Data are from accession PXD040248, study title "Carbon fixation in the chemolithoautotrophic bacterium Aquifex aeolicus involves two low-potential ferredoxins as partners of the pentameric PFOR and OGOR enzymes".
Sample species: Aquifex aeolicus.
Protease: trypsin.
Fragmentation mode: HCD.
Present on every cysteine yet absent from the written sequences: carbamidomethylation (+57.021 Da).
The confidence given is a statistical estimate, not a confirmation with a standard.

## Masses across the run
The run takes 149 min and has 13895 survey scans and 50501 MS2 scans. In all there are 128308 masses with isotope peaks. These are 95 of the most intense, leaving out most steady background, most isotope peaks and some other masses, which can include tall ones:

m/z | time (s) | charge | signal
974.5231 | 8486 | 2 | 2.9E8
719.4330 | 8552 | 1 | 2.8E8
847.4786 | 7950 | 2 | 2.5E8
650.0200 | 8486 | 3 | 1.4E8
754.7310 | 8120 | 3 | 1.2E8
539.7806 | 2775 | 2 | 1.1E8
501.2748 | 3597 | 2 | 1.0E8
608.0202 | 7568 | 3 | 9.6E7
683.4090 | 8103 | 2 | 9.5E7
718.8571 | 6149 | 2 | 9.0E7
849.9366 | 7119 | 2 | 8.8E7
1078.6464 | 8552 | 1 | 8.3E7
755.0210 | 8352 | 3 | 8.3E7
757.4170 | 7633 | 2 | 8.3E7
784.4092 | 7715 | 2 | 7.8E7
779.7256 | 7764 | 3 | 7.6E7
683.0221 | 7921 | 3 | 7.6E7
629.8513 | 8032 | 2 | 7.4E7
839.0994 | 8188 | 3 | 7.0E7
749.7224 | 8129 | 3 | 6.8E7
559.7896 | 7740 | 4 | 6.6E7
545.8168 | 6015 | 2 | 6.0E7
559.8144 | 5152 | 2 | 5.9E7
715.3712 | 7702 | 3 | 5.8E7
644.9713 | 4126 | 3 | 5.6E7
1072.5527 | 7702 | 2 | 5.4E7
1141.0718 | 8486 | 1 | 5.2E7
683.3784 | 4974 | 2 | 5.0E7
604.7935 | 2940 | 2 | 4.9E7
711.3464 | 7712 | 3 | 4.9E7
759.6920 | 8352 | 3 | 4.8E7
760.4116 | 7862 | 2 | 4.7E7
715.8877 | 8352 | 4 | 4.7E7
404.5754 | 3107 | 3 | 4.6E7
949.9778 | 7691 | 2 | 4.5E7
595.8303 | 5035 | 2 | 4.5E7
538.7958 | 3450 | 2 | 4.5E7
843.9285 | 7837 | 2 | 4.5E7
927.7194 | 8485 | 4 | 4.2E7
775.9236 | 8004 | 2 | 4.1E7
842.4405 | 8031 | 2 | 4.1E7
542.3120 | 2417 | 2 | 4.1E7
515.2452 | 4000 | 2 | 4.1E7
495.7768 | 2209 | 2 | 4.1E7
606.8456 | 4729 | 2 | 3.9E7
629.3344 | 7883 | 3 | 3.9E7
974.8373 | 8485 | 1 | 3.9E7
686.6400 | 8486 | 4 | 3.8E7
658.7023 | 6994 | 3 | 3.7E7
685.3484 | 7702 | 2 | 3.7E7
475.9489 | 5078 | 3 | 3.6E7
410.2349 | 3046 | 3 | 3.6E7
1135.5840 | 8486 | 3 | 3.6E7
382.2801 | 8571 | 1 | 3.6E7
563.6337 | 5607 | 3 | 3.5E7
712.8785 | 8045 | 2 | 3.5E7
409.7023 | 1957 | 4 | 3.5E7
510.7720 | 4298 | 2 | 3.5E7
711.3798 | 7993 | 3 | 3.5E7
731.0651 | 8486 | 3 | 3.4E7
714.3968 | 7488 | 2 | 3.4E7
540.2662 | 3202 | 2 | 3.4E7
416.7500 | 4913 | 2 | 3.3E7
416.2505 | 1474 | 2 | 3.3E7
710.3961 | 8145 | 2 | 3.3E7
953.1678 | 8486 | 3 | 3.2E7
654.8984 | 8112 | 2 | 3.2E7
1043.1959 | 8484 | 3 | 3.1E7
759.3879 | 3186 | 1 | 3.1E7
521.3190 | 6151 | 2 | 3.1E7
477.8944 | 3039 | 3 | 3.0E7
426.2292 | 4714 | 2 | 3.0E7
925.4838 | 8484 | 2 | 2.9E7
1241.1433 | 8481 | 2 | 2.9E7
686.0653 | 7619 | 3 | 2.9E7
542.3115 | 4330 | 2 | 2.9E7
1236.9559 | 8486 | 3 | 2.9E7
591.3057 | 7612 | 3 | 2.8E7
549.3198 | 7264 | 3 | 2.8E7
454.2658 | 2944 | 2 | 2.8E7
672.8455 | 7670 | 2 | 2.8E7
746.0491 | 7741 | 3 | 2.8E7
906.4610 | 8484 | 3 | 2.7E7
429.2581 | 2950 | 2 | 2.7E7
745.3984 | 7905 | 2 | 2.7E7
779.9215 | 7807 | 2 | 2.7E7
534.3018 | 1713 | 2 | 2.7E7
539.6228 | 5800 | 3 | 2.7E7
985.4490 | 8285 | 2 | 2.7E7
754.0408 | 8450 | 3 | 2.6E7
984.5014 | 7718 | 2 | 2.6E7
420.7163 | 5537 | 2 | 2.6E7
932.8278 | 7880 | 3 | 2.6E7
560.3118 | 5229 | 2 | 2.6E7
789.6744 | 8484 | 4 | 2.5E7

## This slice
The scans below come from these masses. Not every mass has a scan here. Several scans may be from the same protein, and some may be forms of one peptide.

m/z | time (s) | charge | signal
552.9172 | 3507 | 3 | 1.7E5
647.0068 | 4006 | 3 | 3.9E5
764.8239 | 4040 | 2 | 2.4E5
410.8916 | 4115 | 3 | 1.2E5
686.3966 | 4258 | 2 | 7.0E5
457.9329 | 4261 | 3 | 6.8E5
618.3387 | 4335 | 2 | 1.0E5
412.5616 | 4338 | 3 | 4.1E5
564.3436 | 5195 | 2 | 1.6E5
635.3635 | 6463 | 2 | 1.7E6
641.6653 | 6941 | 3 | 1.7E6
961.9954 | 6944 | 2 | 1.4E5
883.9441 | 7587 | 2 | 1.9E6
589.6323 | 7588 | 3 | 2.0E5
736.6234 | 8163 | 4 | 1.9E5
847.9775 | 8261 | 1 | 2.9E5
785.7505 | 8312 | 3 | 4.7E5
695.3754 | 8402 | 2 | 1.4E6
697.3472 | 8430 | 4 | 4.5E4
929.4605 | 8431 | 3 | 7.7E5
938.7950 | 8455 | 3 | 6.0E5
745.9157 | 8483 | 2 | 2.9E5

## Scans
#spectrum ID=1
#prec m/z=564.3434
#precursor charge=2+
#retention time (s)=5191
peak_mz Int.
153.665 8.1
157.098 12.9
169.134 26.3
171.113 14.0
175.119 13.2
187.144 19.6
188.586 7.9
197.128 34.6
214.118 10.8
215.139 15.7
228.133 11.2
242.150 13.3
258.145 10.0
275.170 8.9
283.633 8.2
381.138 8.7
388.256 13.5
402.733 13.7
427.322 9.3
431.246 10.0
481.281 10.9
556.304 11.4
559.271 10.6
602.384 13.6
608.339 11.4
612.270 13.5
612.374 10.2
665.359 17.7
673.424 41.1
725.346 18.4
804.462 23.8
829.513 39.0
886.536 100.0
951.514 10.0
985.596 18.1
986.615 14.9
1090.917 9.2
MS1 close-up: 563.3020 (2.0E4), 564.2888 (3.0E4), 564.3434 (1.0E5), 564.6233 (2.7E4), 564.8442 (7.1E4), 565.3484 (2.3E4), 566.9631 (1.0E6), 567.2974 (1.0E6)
Proposed peptide: AAVGGVATLLQK (99%)
Protein: C-terminal fumarate hydratase, class I (fumX, O67590)
Assignments: internal VGG = 214.118, internal AVG = 228.133, b3 = 242.150, y2-NH3 = 258.145, y2 = 275.170, y3 = 388.256, y5 = 602.384, y6 = 673.424, y8 = 829.513, y9 = 886.536, y10 = 985.596

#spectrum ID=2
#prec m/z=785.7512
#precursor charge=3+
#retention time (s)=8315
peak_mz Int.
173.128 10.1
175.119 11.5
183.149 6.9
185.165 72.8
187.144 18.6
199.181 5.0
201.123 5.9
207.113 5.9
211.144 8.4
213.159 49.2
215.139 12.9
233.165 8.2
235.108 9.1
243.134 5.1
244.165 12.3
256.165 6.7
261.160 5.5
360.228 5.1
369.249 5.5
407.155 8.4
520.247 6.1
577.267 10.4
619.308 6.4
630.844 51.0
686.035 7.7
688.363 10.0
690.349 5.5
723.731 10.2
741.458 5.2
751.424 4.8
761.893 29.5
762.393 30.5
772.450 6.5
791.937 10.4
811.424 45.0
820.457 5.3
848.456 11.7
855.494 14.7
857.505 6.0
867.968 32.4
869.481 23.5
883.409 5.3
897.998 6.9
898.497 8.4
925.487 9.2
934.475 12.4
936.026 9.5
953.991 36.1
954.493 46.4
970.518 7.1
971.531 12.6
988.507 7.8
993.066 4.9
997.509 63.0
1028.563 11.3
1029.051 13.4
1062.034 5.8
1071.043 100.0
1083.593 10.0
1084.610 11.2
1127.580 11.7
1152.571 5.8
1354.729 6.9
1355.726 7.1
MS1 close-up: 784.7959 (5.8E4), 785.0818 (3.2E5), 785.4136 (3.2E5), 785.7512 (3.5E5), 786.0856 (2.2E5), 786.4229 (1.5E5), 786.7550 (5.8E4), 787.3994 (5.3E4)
Proposed peptide: VLFSGDIVFDGRLPFLGSGNSR as its M+2 isotope (99%)
Protein: Beta lactamase (cphA1, O67667)
Assignments: y1 = 175.119, internal LP-CO = 183.149, a2 = 185.165, internal FS-CO = 207.113, internal LP = 211.144, b2 = 213.159, internal LF-CO = 233.165, internal FS = 235.108, internal LF = 261.160, b3 = 360.228, internal FSGD = 407.155, y5 = 520.247, y6 = 577.267, b6 = 619.308, y12^2+ = 630.844, y13^2+ = 688.363, y7 = 690.349, y14^2+ = 761.893, y14^2+ iso1 = 762.393, y15^2+ = 811.424, y16^2+ = 867.968, y17^2+ = 925.487, y9 = 934.475, y18^2+ = 953.991, y18^2+ iso1 = 954.493, y19-H2O^2+ = 988.507, y19^2+ = 997.509, y20-H2O^2+ = 1062.034, y20^2+ = 1071.043, y21^2+ = 1127.580

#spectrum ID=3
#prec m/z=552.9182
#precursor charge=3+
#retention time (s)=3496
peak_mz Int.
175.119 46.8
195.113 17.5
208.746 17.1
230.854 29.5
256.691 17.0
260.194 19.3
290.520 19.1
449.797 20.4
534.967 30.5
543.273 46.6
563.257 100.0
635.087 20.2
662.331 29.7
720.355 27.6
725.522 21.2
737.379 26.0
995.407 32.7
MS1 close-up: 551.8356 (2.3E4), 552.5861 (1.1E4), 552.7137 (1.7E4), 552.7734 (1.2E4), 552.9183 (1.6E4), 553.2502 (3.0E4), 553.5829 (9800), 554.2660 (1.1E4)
Proposed peptide: KLYEEGCDVECVR (90%)
Protein: Beta lactamase (cphA1, O67667)
Assignments: y1 = 175.119, y4 = 563.257, y5 = 662.331, b6 = 720.355, b8 = 995.407

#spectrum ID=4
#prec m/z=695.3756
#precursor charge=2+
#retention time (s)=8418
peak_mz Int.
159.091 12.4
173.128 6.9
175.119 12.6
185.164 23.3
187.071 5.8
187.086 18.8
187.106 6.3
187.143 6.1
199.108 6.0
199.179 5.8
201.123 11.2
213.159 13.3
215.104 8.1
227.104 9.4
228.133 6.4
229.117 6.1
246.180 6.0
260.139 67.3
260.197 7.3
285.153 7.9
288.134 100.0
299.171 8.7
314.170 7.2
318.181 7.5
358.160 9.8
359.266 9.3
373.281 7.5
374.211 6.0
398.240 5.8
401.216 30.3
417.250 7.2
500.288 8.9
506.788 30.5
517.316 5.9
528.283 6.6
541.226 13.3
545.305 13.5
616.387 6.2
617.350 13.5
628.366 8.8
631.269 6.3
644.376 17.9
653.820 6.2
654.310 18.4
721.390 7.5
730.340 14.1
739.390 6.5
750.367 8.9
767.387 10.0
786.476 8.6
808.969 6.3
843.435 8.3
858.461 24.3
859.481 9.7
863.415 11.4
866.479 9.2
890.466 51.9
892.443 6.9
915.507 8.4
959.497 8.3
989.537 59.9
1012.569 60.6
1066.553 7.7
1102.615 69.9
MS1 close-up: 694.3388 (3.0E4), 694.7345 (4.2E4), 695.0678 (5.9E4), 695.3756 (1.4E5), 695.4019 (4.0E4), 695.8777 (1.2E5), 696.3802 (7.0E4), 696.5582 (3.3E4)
Proposed peptide: TWLVCLDEILK (99%)
Protein: Beta lactamase (cphA1, O67667)
Assignments: imm. W = 159.091, internal LV-CO = 185.164, internal LD-CO = 201.123, internal LV = 213.159, internal LD = 229.117, a2 = 260.139, y2 = 260.197, b2 = 288.134, internal LDE = 358.160, y3 = 373.281, b3 = 401.216, b4 = 500.288, y5 = 617.350, y7 = 890.466, y8 = 989.537, y9 = 1102.615
Looks chimeric with: VQGLFVVDVLPEENAILVK/3 at m/z 694.74, with b2 = 228.133, y2 = 246.180, b3 = 285.153, y3 = 359.266, b4 = 398.240, b5 = 545.305, b6 = 644.376, y7 = 786.476, y9 = 1012.569

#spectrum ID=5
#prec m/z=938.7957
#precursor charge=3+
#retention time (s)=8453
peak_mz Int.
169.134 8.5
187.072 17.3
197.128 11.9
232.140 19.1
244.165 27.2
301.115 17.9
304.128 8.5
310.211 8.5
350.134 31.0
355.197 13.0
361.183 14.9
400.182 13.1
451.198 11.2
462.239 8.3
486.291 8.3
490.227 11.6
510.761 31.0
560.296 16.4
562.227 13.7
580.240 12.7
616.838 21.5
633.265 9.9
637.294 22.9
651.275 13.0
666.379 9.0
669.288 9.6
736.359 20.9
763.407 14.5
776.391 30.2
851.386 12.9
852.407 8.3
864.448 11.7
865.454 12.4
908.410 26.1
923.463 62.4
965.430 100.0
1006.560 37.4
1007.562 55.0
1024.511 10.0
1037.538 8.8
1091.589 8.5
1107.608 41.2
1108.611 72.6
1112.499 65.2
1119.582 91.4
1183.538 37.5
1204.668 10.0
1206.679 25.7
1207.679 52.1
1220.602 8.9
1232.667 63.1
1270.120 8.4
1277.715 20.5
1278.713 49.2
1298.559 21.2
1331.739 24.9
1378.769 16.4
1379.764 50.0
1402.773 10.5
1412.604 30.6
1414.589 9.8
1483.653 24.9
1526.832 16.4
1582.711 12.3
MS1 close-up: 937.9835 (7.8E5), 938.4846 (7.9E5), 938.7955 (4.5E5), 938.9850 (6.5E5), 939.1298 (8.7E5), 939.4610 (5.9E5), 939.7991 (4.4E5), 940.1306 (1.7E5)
Proposed peptide: RLYVEDFPVIVANDAFGGDVFEEGR (99%)
Protein: C-terminal fumarate hydratase, class I (fumX, O67590)
Assignments: internal PV-CO = 169.134, internal PV = 197.128, y2 = 232.140, internal AND = 301.115, internal PVI = 310.211, y3 = 361.183, internal VAND = 400.182, b7^2+ = 462.239, y4 = 490.227, b8^2+ = 510.761, b9^2+ = 560.296, b10^2+ = 616.838, y5 = 637.294, y6 = 736.359, b6 = 776.391, y7 = 851.386, y8 = 908.410, b7 = 923.463, y9 = 965.430, a9 = 1091.589, y10 = 1112.499, b9 = 1119.582, y11 = 1183.538, a10 = 1204.668, b10 = 1232.667, y12 = 1298.559, b11 = 1331.739, b12 = 1402.773, y13 = 1412.604, y14 = 1483.653, y15 = 1582.711
Looks chimeric with: EGYFTAVTPFYILEPK/2 at m/z 937.98, with b2 = 187.072, y2 = 244.165, b3 = 350.134, y4 = 486.291, b6 = 669.288, y8 = 1006.560, y9 = 1107.608, y10 = 1206.679, y11 = 1277.715, y12 = 1378.769

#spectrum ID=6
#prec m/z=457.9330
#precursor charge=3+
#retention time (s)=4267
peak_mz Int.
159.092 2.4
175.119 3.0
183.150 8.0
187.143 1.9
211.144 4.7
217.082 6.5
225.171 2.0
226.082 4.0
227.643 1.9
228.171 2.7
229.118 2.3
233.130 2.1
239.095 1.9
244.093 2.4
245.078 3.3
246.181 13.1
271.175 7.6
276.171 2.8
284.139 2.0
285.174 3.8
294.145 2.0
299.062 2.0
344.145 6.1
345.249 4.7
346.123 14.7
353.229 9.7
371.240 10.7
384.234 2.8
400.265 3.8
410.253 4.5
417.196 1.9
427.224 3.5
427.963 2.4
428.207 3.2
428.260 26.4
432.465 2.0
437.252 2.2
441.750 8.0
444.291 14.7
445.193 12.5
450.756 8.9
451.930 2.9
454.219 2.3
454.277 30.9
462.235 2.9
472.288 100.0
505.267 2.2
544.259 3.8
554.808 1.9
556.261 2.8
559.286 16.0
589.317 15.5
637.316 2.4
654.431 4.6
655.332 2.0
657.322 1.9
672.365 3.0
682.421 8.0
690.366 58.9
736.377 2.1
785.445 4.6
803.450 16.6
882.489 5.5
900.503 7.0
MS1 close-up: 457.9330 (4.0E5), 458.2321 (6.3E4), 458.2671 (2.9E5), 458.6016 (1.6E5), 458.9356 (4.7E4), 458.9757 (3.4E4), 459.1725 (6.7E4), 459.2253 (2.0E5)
Proposed peptide: RITTPLTDEVVK (99%)
Protein: C-terminal fumarate hydratase, class I (fumX, O67590)
Assignments: internal PL-CO = 183.150, internal PL = 211.144, internal TD = 217.082, b4-H2O^2+ = 227.643, y2-H2O = 228.171, internal EV = 229.118, internal DE = 245.078, y2 = 246.181, b5-H2O^2+ = 276.171, b5^2+ = 285.174, internal DEV = 344.145, y3 = 345.249, internal TDE = 346.123, b3-H2O = 353.229, b3 = 371.240, y8-H2O^2+ = 441.750, a4 = 444.291, internal TDEV = 445.193, y8^2+ = 450.756, parent-H2O^3+ = 451.930, b4-H2O = 454.277, b4 = 472.288, b9-H2O^2+ = 505.267, b10-H2O^2+ = 554.808, internal PLTDE = 556.261, y5 = 589.317, a6 = 654.431, internal PLTDEV = 655.332, b6 = 682.421, y6 = 690.366, y7-H2O = 785.445, y7 = 803.450, y8-H2O = 882.489, y8 = 900.503

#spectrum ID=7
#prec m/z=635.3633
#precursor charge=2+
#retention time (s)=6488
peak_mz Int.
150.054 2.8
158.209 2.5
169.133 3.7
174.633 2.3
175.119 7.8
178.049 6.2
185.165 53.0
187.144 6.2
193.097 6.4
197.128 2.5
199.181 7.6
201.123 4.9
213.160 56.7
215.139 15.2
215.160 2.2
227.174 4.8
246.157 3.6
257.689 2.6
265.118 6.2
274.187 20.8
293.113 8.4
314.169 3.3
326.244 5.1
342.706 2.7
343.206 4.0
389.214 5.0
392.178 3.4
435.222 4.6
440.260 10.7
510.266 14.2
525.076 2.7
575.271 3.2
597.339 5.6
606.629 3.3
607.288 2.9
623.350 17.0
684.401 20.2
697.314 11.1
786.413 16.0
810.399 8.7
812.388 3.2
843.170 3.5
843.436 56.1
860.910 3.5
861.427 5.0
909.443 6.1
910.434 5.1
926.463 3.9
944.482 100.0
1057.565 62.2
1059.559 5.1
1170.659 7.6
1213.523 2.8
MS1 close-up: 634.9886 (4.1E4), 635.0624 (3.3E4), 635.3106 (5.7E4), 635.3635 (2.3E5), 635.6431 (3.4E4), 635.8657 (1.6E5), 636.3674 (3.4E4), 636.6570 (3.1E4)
Proposed peptide: VLITGYIYTAR (90%); else VLITGYLYTAR (10%)
Leucine and isoleucine cannot be told apart here.
Protein: C-terminal fumarate hydratase, class I (fumX, O67590)
Assignments for the leading candidate: y1 = 175.119, a2 = 185.165, internal IT-CO = 187.144, internal IT-H2O = 197.128, internal LI-CO = 199.181, b2 = 213.160, internal IT = 215.139, internal LI = 227.174, y2 = 246.157, internal YT = 265.118, b3 = 326.244, internal ITGY = 435.222, y4 = 510.266, y5 = 623.350, y6 = 786.413, y7 = 843.436, y8 = 944.482, y9 = 1057.565, y10 = 1170.659

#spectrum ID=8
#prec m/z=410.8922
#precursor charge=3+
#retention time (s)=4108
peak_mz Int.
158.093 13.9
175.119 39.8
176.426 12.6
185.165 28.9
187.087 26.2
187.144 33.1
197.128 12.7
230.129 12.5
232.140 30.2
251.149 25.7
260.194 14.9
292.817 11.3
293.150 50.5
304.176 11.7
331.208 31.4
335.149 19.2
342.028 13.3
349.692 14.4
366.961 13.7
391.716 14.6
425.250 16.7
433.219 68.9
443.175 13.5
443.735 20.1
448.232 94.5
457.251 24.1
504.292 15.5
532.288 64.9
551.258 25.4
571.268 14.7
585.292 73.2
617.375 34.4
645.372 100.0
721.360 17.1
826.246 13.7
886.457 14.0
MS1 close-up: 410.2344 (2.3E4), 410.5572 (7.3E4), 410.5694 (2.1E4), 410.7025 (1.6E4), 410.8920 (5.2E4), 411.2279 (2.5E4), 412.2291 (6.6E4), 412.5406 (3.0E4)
Proposed peptide: RFEVLHLCR as its M+1 isotope (99%)
Protein: Beta lactamase (cphA1, O67667)
Assignments: y1-NH3 = 158.093, y1 = 175.119, internal LH = 251.149, y4^2+ = 293.150, b2 = 304.176, y2 = 335.149, y5^2+ = 349.692, b6^2+ = 391.716, b3 = 433.219, y3 = 448.232, a4 = 504.292, b4 = 532.288, y4 = 585.292, a5 = 617.375, b5 = 645.372

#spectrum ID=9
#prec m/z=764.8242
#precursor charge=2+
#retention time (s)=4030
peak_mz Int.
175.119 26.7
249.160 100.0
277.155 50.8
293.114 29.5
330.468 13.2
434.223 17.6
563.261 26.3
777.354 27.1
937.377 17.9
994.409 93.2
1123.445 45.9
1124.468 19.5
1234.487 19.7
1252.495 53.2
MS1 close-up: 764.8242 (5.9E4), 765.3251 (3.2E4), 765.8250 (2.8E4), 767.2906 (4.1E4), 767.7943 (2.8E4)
Proposed peptide: LYEEGCDVECVR (99%)
Protein: Beta lactamase (cphA1, O67667)
Assignments: y1 = 175.119, a2 = 249.160, b2 = 277.155, internal YE = 293.114, y3 = 434.223, y4 = 563.261, y6 = 777.354, y8 = 994.409, y9 = 1123.445, y10-H2O = 1234.487, y10 = 1252.495

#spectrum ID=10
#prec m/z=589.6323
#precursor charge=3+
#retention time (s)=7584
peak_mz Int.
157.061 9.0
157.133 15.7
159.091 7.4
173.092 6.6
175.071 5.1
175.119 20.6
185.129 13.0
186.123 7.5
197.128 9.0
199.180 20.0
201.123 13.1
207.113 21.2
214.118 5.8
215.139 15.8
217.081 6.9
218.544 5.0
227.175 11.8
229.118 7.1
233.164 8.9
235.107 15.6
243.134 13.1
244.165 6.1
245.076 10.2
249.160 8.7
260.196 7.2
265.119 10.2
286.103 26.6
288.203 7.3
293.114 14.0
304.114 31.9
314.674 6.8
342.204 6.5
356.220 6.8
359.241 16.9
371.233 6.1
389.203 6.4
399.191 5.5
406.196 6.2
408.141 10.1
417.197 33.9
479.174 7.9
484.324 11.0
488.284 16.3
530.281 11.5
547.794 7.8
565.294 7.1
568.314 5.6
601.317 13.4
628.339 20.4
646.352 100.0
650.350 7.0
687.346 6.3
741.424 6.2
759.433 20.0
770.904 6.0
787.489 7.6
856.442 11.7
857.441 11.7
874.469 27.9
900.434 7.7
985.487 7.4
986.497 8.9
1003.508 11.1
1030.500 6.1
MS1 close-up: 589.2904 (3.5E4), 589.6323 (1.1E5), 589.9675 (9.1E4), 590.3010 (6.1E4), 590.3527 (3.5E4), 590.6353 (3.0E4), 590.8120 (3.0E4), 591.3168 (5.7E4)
Proposed peptide: SSELIAYEDLGTEAIR (99%)
Protein: C-terminal fumarate hydratase, class I (fumX, O67590)
Assignments: b2-H2O = 157.061, internal IA-CO = 157.133, b2 = 175.071, y1 = 175.119, internal IA = 185.129, internal LI-CO = 199.180, internal DL-CO = 201.123, internal AY-CO = 207.113, internal EL-CO = 215.139, internal SE = 217.081, internal LI = 227.175, internal DL = 229.118, internal AY = 235.107, internal EL = 243.134, internal ED = 245.076, internal YE-CO = 265.119, b3-H2O = 286.103, y2 = 288.203, internal YE = 293.114, b3 = 304.114, y6-H2O^2+ = 314.674, internal ELI = 356.220, y3 = 359.241, a4 = 389.203, b4-H2O = 399.191, internal YED = 408.141, b4 = 417.197, internal AYED = 479.174, y4 = 488.284, b5 = 530.281, b6 = 601.317, y6-H2O = 628.339, y6 = 646.352, y7-H2O = 741.424, y7 = 759.433, y8-NH3 = 857.441, y8 = 874.469, y9-H2O = 985.487, y9-H2O iso1 = 986.497, y9 = 1003.508

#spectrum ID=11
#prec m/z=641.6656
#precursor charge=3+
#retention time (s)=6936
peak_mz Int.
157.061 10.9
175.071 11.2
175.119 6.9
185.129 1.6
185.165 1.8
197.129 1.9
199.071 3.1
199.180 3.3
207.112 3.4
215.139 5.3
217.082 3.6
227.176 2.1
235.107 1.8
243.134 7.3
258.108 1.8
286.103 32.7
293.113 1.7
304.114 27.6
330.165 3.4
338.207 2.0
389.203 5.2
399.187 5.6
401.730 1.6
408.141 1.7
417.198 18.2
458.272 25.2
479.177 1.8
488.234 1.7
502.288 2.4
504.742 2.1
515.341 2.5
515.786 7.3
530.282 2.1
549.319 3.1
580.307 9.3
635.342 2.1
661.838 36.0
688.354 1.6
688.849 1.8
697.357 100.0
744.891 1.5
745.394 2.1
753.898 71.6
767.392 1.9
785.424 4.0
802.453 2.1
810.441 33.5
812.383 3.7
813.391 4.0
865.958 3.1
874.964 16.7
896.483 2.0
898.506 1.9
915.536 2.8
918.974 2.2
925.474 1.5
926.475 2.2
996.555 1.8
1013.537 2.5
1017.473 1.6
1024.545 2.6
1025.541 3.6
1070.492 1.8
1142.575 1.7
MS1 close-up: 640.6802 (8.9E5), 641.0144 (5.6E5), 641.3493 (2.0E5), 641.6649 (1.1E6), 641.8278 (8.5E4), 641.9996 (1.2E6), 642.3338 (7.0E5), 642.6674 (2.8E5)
Compared with scan 10, this peptide measures about 156.10 Da heavier. Shared peaks include scan 10's b2, b3, b4, b5 and y1. Moved by the same mass: that scan's y3 to 515.341 (y4 here), y6 to 802.453 (y7 here), y7 to 915.536 (y8 here).
Proposed peptide: SSELIAYEDLGTEAIRR (99%)
Protein: C-terminal fumarate hydratase, class I (fumX, O67590)
Assignments: b2-H2O = 157.061, b2 = 175.071, y1 = 175.119, internal IA = 185.129, internal SE-H2O = 199.071, internal LI-CO = 199.180, internal AY-CO = 207.112, internal EL-CO = 215.139, internal SE = 217.082, internal LI = 227.176, internal AY = 235.107, internal EL = 243.134, b3-H2O = 286.103, internal YE = 293.113, b3 = 304.114, internal SEL = 330.165, a4 = 389.203, b4-H2O = 399.187, y7^2+ = 401.730, internal YED = 408.141, b4 = 417.198, y8^2+ = 458.272, internal AYED = 479.177, a5 = 502.288, y4 = 515.341, y9^2+ = 515.786, b5 = 530.282, y10^2+ = 580.307, y11^2+ = 661.838, y12-H2O^2+ = 688.354, y12-NH3^2+ = 688.849, y12^2+ = 697.357, y13-H2O^2+ = 744.891, y13-H2O^2+ iso1 = 745.394, y13^2+ = 753.898, y7-NH3 = 785.424, y7 = 802.453, y14^2+ = 810.441, y15-H2O^2+ = 865.958, y15^2+ = 874.964, y8-NH3 = 898.506, y8 = 915.536, y9-NH3 = 1013.537, y10-NH3 = 1142.575

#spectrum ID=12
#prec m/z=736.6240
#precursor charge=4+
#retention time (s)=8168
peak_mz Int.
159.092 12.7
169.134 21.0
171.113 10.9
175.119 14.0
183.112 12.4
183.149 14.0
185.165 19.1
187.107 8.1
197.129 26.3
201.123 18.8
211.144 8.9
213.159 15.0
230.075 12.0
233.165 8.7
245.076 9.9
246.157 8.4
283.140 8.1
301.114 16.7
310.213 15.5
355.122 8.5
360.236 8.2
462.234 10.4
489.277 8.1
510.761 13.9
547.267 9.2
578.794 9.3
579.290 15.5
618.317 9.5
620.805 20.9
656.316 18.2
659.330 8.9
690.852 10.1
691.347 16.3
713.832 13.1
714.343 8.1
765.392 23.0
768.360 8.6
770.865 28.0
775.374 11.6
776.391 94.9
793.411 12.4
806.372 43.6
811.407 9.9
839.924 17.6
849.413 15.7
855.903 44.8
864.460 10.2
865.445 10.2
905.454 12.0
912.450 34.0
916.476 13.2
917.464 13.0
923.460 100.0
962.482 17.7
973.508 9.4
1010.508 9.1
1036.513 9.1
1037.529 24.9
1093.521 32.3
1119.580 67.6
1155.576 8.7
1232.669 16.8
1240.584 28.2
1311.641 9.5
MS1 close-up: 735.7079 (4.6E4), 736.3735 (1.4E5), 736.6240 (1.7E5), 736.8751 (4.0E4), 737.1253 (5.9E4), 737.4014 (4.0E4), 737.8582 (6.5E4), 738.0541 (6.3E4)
Proposed peptide: RLYVEDFPVIVANDAFGGDVFEEGRK as its M+1 isotope (99%)
Protein: C-terminal fumarate hydratase, class I (fumX, O67590)
Assignments: internal PV-CO = 169.134, internal VA = 171.113, internal VI-CO = 185.165, internal PV = 197.129, internal VI = 213.159, internal ND = 230.075, internal ED = 245.076, internal AND = 301.114, internal PVI = 310.213, y3 = 360.236, b7^2+ = 462.234, y4 = 489.277, b8^2+ = 510.761, y10^2+ = 547.267, y5 = 618.317, y11^2+ = 620.805, y12^2+ = 656.316, y13^2+ = 713.832, y6 = 765.392, y14^2+ = 770.865, b6 = 776.391, y15^2+ = 806.372, y16^2+ = 855.903, y7 = 864.460, b7-H2O = 905.454, y17^2+ = 912.450, b16-H2O^2+ = 916.476, b7 = 923.460, b18-H2O^2+ = 973.508, y19^2+ = 1010.508, y9 = 1036.513, y10 = 1093.521, b9 = 1119.580, b10 = 1232.669, y11 = 1240.584, y12 = 1311.641

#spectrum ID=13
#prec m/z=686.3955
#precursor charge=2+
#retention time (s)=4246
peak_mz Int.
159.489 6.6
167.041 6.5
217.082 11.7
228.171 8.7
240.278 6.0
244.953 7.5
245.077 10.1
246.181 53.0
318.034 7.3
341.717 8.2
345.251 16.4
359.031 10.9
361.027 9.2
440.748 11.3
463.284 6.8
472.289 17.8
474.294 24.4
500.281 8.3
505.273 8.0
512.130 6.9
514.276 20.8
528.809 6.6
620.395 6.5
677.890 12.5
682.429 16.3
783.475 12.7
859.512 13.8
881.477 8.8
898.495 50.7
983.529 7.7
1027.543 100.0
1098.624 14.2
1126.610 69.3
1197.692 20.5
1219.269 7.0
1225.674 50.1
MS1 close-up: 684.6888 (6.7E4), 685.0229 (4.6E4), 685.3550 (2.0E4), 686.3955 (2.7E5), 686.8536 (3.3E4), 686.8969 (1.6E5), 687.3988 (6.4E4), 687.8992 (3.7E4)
Same neutral mass as scan 6, at another charge and at about the same time. The peaks in common include scan 6's b4, b6, y2 and y3.
Proposed peptide: RITTPLTDEVVK (99%)
Protein: C-terminal fumarate hydratase, class I (fumX, O67590)
Assignments: internal TD = 217.082, y2-H2O = 228.171, internal DE = 245.077, y2 = 246.181, b6^2+ = 341.717, y3 = 345.251, b8-H2O^2+ = 440.748, b4 = 472.289, y4 = 474.294, b9-H2O^2+ = 505.273, b9^2+ = 514.276, parent-NH3^2+ = 677.890, b6 = 682.429, b7 = 783.475, b8-NH3 = 881.477, b8 = 898.495, b9 = 1027.543, a10 = 1098.624, b10 = 1126.610, a11 = 1197.692, b11 = 1225.674

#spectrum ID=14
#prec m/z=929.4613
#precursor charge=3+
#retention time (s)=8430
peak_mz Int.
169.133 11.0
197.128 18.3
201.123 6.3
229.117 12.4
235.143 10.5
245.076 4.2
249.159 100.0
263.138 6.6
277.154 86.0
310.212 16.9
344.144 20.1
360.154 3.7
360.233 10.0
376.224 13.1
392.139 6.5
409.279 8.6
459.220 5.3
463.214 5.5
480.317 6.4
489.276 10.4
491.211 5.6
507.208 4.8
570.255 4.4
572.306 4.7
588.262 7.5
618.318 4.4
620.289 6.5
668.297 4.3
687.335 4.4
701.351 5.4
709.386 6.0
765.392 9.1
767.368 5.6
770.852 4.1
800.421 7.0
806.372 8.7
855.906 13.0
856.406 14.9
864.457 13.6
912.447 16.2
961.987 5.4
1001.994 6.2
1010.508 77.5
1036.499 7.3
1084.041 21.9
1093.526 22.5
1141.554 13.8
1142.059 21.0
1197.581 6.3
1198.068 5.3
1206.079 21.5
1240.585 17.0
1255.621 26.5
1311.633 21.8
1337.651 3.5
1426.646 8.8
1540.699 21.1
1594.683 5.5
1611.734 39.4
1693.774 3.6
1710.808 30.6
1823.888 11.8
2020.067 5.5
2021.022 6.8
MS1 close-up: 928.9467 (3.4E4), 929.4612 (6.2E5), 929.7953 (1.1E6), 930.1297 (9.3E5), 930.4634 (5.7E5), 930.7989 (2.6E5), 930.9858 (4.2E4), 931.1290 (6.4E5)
Proposed peptide: LYVEDFPVIVANDAFGGDVFEEGRK (99%)
Protein: C-terminal fumarate hydratase, class I (fumX, O67590)
Assignments: internal PV-CO = 169.133, internal PV = 197.128, internal VE-CO = 201.123, internal VE = 229.117, internal YV-CO = 235.143, internal ED = 245.076, a2 = 249.159, internal YV = 263.138, b2 = 277.154, internal PVI = 310.212, internal VED = 344.144, internal DFP = 360.154, y3 = 360.233, b3 = 376.224, internal PVIV = 409.279, internal DFPV = 459.220, internal PVIVA = 480.317, y4 = 489.276, internal VEDF = 491.211, internal YVED = 507.208, y5 = 618.318, b5 = 620.289, y6 = 765.392, b6 = 767.368, y14^2+ = 770.852, y15^2+ = 806.372, y16^2+ = 855.906, y16^2+ iso1 = 856.406, y7 = 864.457, y17^2+ = 912.447, y18^2+ = 961.987, y19-NH3^2+ = 1001.994, y19^2+ = 1010.508, y9 = 1036.499, y20^2+ = 1084.041, y10 = 1093.526, y21^2+ = 1141.554, y21^2+ iso1 = 1142.059, y22^2+ = 1206.079, y11 = 1240.585, y23^2+ = 1255.621, y12 = 1311.633, y13 = 1426.646, y14 = 1540.699, y15 = 1611.734, y16-NH3 = 1693.774, y16 = 1710.808, y17 = 1823.888

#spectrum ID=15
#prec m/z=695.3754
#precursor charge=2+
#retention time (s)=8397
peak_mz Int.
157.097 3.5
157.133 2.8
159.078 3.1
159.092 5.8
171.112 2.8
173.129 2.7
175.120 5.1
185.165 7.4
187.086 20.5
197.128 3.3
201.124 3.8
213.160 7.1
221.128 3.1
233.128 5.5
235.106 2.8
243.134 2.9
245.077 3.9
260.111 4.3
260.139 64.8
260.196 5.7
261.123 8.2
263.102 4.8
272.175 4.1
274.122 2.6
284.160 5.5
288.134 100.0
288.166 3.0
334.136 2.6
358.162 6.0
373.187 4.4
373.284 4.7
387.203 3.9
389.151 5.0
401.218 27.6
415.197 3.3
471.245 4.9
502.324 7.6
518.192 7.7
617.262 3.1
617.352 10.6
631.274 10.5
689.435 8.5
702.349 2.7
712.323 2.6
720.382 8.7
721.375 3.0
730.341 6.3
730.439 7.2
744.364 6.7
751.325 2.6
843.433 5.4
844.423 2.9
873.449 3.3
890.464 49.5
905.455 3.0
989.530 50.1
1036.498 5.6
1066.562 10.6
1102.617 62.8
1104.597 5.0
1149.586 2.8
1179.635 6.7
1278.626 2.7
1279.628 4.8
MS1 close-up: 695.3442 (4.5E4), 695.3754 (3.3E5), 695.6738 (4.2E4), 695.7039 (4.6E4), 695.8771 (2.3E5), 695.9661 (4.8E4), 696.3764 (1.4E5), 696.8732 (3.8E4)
The same precursor as scan 4 and at about the same time. Recurring here: scan 4's b2, b3, y2, y3, y5, y7, y8 and y9.
Proposed peptide: TWLVCLDEILK (99%)
Protein: Beta lactamase (cphA1, O67667)
Assignments: imm. W = 159.092, internal LV-CO = 185.165, internal LV = 213.160, internal EI = 243.134, internal DE = 245.077, a2 = 260.139, y2 = 260.196, internal CL = 274.122, b2 = 288.134, internal LDE = 358.162, internal LVC = 373.187, y3 = 373.284, internal CLD = 389.151, b3 = 401.218, internal LDEI = 471.245, y4 = 502.324, internal CLDE = 518.192, y5 = 617.352, y6 = 730.439, y7-NH3 = 873.449, y7 = 890.464, y8 = 989.530, y9 = 1102.617

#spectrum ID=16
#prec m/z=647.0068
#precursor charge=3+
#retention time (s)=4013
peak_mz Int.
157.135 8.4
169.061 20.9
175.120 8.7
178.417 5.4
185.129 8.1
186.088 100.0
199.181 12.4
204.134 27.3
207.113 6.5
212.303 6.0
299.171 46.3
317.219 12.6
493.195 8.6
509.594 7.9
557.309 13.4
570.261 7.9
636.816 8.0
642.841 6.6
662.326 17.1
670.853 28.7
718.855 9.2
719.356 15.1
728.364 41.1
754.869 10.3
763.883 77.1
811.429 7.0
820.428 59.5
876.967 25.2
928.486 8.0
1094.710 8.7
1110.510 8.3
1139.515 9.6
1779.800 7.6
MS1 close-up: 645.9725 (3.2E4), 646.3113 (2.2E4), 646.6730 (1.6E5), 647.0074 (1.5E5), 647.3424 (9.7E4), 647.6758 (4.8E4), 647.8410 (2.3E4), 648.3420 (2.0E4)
Proposed peptide: unassigned

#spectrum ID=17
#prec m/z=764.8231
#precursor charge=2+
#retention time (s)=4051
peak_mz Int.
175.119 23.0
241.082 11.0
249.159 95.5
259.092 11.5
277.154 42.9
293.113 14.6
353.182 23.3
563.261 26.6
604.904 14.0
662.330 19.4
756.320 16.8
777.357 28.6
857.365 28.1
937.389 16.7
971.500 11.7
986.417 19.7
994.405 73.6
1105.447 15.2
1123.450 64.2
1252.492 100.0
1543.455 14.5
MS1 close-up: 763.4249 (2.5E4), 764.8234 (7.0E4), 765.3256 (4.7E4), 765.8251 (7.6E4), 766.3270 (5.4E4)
Same precursor as scan 9 and at about the same time. Recurring here: that scan's b2, y1, y4, y6, y8, y9 and y10.
Proposed peptide: LYEEGCDVECVR (99%)
Protein: Beta lactamase (cphA1, O67667)
Assignments: y1 = 175.119, internal EE-H2O = 241.082, a2 = 249.159, internal EE = 259.092, b2 = 277.154, internal YE = 293.113, y4 = 563.261, y5 = 662.330, y6 = 777.357, y7 = 937.389, y8 = 994.405, y9-H2O = 1105.447, y9 = 1123.450, y10 = 1252.492

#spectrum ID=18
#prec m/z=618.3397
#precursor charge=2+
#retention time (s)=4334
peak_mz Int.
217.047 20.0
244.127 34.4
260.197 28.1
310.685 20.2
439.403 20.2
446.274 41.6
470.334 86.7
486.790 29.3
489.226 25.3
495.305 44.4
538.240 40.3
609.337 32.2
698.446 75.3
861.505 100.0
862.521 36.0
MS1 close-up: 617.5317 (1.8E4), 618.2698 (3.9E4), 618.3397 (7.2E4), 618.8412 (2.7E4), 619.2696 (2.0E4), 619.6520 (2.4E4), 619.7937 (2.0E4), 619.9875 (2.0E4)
Proposed peptide: MDKYVEPLLK (99%)
Protein: C-terminal fumarate hydratase, class I (fumX, O67590)
Assignments: internal DK = 244.127, y2 = 260.197, y4 = 470.334, y8-NH3^2+ = 486.790, y8^2+ = 495.305, parent-H2O^2+ = 609.337, y6 = 698.446, y7 = 861.505

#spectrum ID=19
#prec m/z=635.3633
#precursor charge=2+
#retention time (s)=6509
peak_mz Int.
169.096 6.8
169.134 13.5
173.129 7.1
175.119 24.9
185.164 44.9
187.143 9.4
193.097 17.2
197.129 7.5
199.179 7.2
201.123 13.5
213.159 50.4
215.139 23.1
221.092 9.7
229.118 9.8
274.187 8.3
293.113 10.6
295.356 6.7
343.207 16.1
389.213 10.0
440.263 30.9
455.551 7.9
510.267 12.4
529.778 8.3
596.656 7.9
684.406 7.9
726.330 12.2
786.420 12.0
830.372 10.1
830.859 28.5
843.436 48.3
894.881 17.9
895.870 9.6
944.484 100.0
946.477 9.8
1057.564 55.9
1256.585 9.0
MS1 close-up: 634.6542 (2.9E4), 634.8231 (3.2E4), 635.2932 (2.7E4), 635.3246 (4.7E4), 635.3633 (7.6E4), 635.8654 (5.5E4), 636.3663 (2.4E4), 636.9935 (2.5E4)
Same precursor as scan 7 and at about the same time. The peaks in common include scan 7's b2, y1, y4, y6, y7, y8 and y9.
Proposed peptide: VLITGYIYTAR (90%); else VLITGYLYTAR (10%)
Leucine and isoleucine cannot be told apart here.
Protein: C-terminal fumarate hydratase, class I (fumX, O67590)
Assignments for the leading candidate: y1 = 175.119, a2 = 185.164, internal IT-CO = 187.143, internal GY-CO = 193.097, internal IT-H2O = 197.129, b2 = 213.159, internal IT = 215.139, internal GY = 221.092, y4 = 510.267, y6 = 786.420, y7 = 843.436, y8 = 944.484, y9 = 1057.564

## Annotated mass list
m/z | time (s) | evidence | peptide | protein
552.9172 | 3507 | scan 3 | KLYEEGCDVECVR | cphA1
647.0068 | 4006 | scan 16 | not assigned | -
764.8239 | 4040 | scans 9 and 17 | LYEEGCDVECVR | cphA1
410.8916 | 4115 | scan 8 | RFEVLHLCR as its M+1 isotope | cphA1
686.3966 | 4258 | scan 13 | RITTPLTDEVVK | fumX
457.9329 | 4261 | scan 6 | RITTPLTDEVVK | fumX
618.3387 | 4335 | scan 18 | MDKYVEPLLK | fumX
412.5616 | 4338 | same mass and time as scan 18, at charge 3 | MDKYVEPLLK | fumX
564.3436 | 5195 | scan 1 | AAVGGVATLLQK | fumX
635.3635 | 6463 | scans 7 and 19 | VLITGYIYTAR | fumX
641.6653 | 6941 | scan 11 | SSELIAYEDLGTEAIRR | fumX
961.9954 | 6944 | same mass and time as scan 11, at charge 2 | SSELIAYEDLGTEAIRR | fumX
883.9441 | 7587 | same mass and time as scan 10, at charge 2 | SSELIAYEDLGTEAIR | fumX
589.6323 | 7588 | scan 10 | SSELIAYEDLGTEAIR | fumX
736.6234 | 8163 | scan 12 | RLYVEDFPVIVANDAFGGDVFEEGRK as its M+1 isotope | fumX
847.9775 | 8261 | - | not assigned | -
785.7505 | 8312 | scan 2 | VLFSGDIVFDGRLPFLGSGNSR as its M+2 isotope | cphA1
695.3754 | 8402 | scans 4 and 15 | TWLVCLDEILK | cphA1
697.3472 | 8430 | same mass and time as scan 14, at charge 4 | LYVEDFPVIVANDAFGGDVFEEGRK | fumX
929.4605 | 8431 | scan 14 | LYVEDFPVIVANDAFGGDVFEEGRK | fumX
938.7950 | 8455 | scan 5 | RLYVEDFPVIVANDAFGGDVFEEGR | fumX
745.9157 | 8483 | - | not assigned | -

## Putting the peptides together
- Scans 1, 5, 6, 7, 10, 11, 12, 13, 14, 18 and 19: 9 peptides of C-terminal fumarate hydratase, class I (fumX, O67590). These scans cover residues 4-15, 23-33, 84-93, 122-133 and 137-178 of its 185 residues.
- Scans 2, 3, 4, 8, 9, 15 and 17: 5 peptides of Beta lactamase (cphA1, O67667). These scans cover residues 175-183, 199-231 and 271-283 of its 326 residues.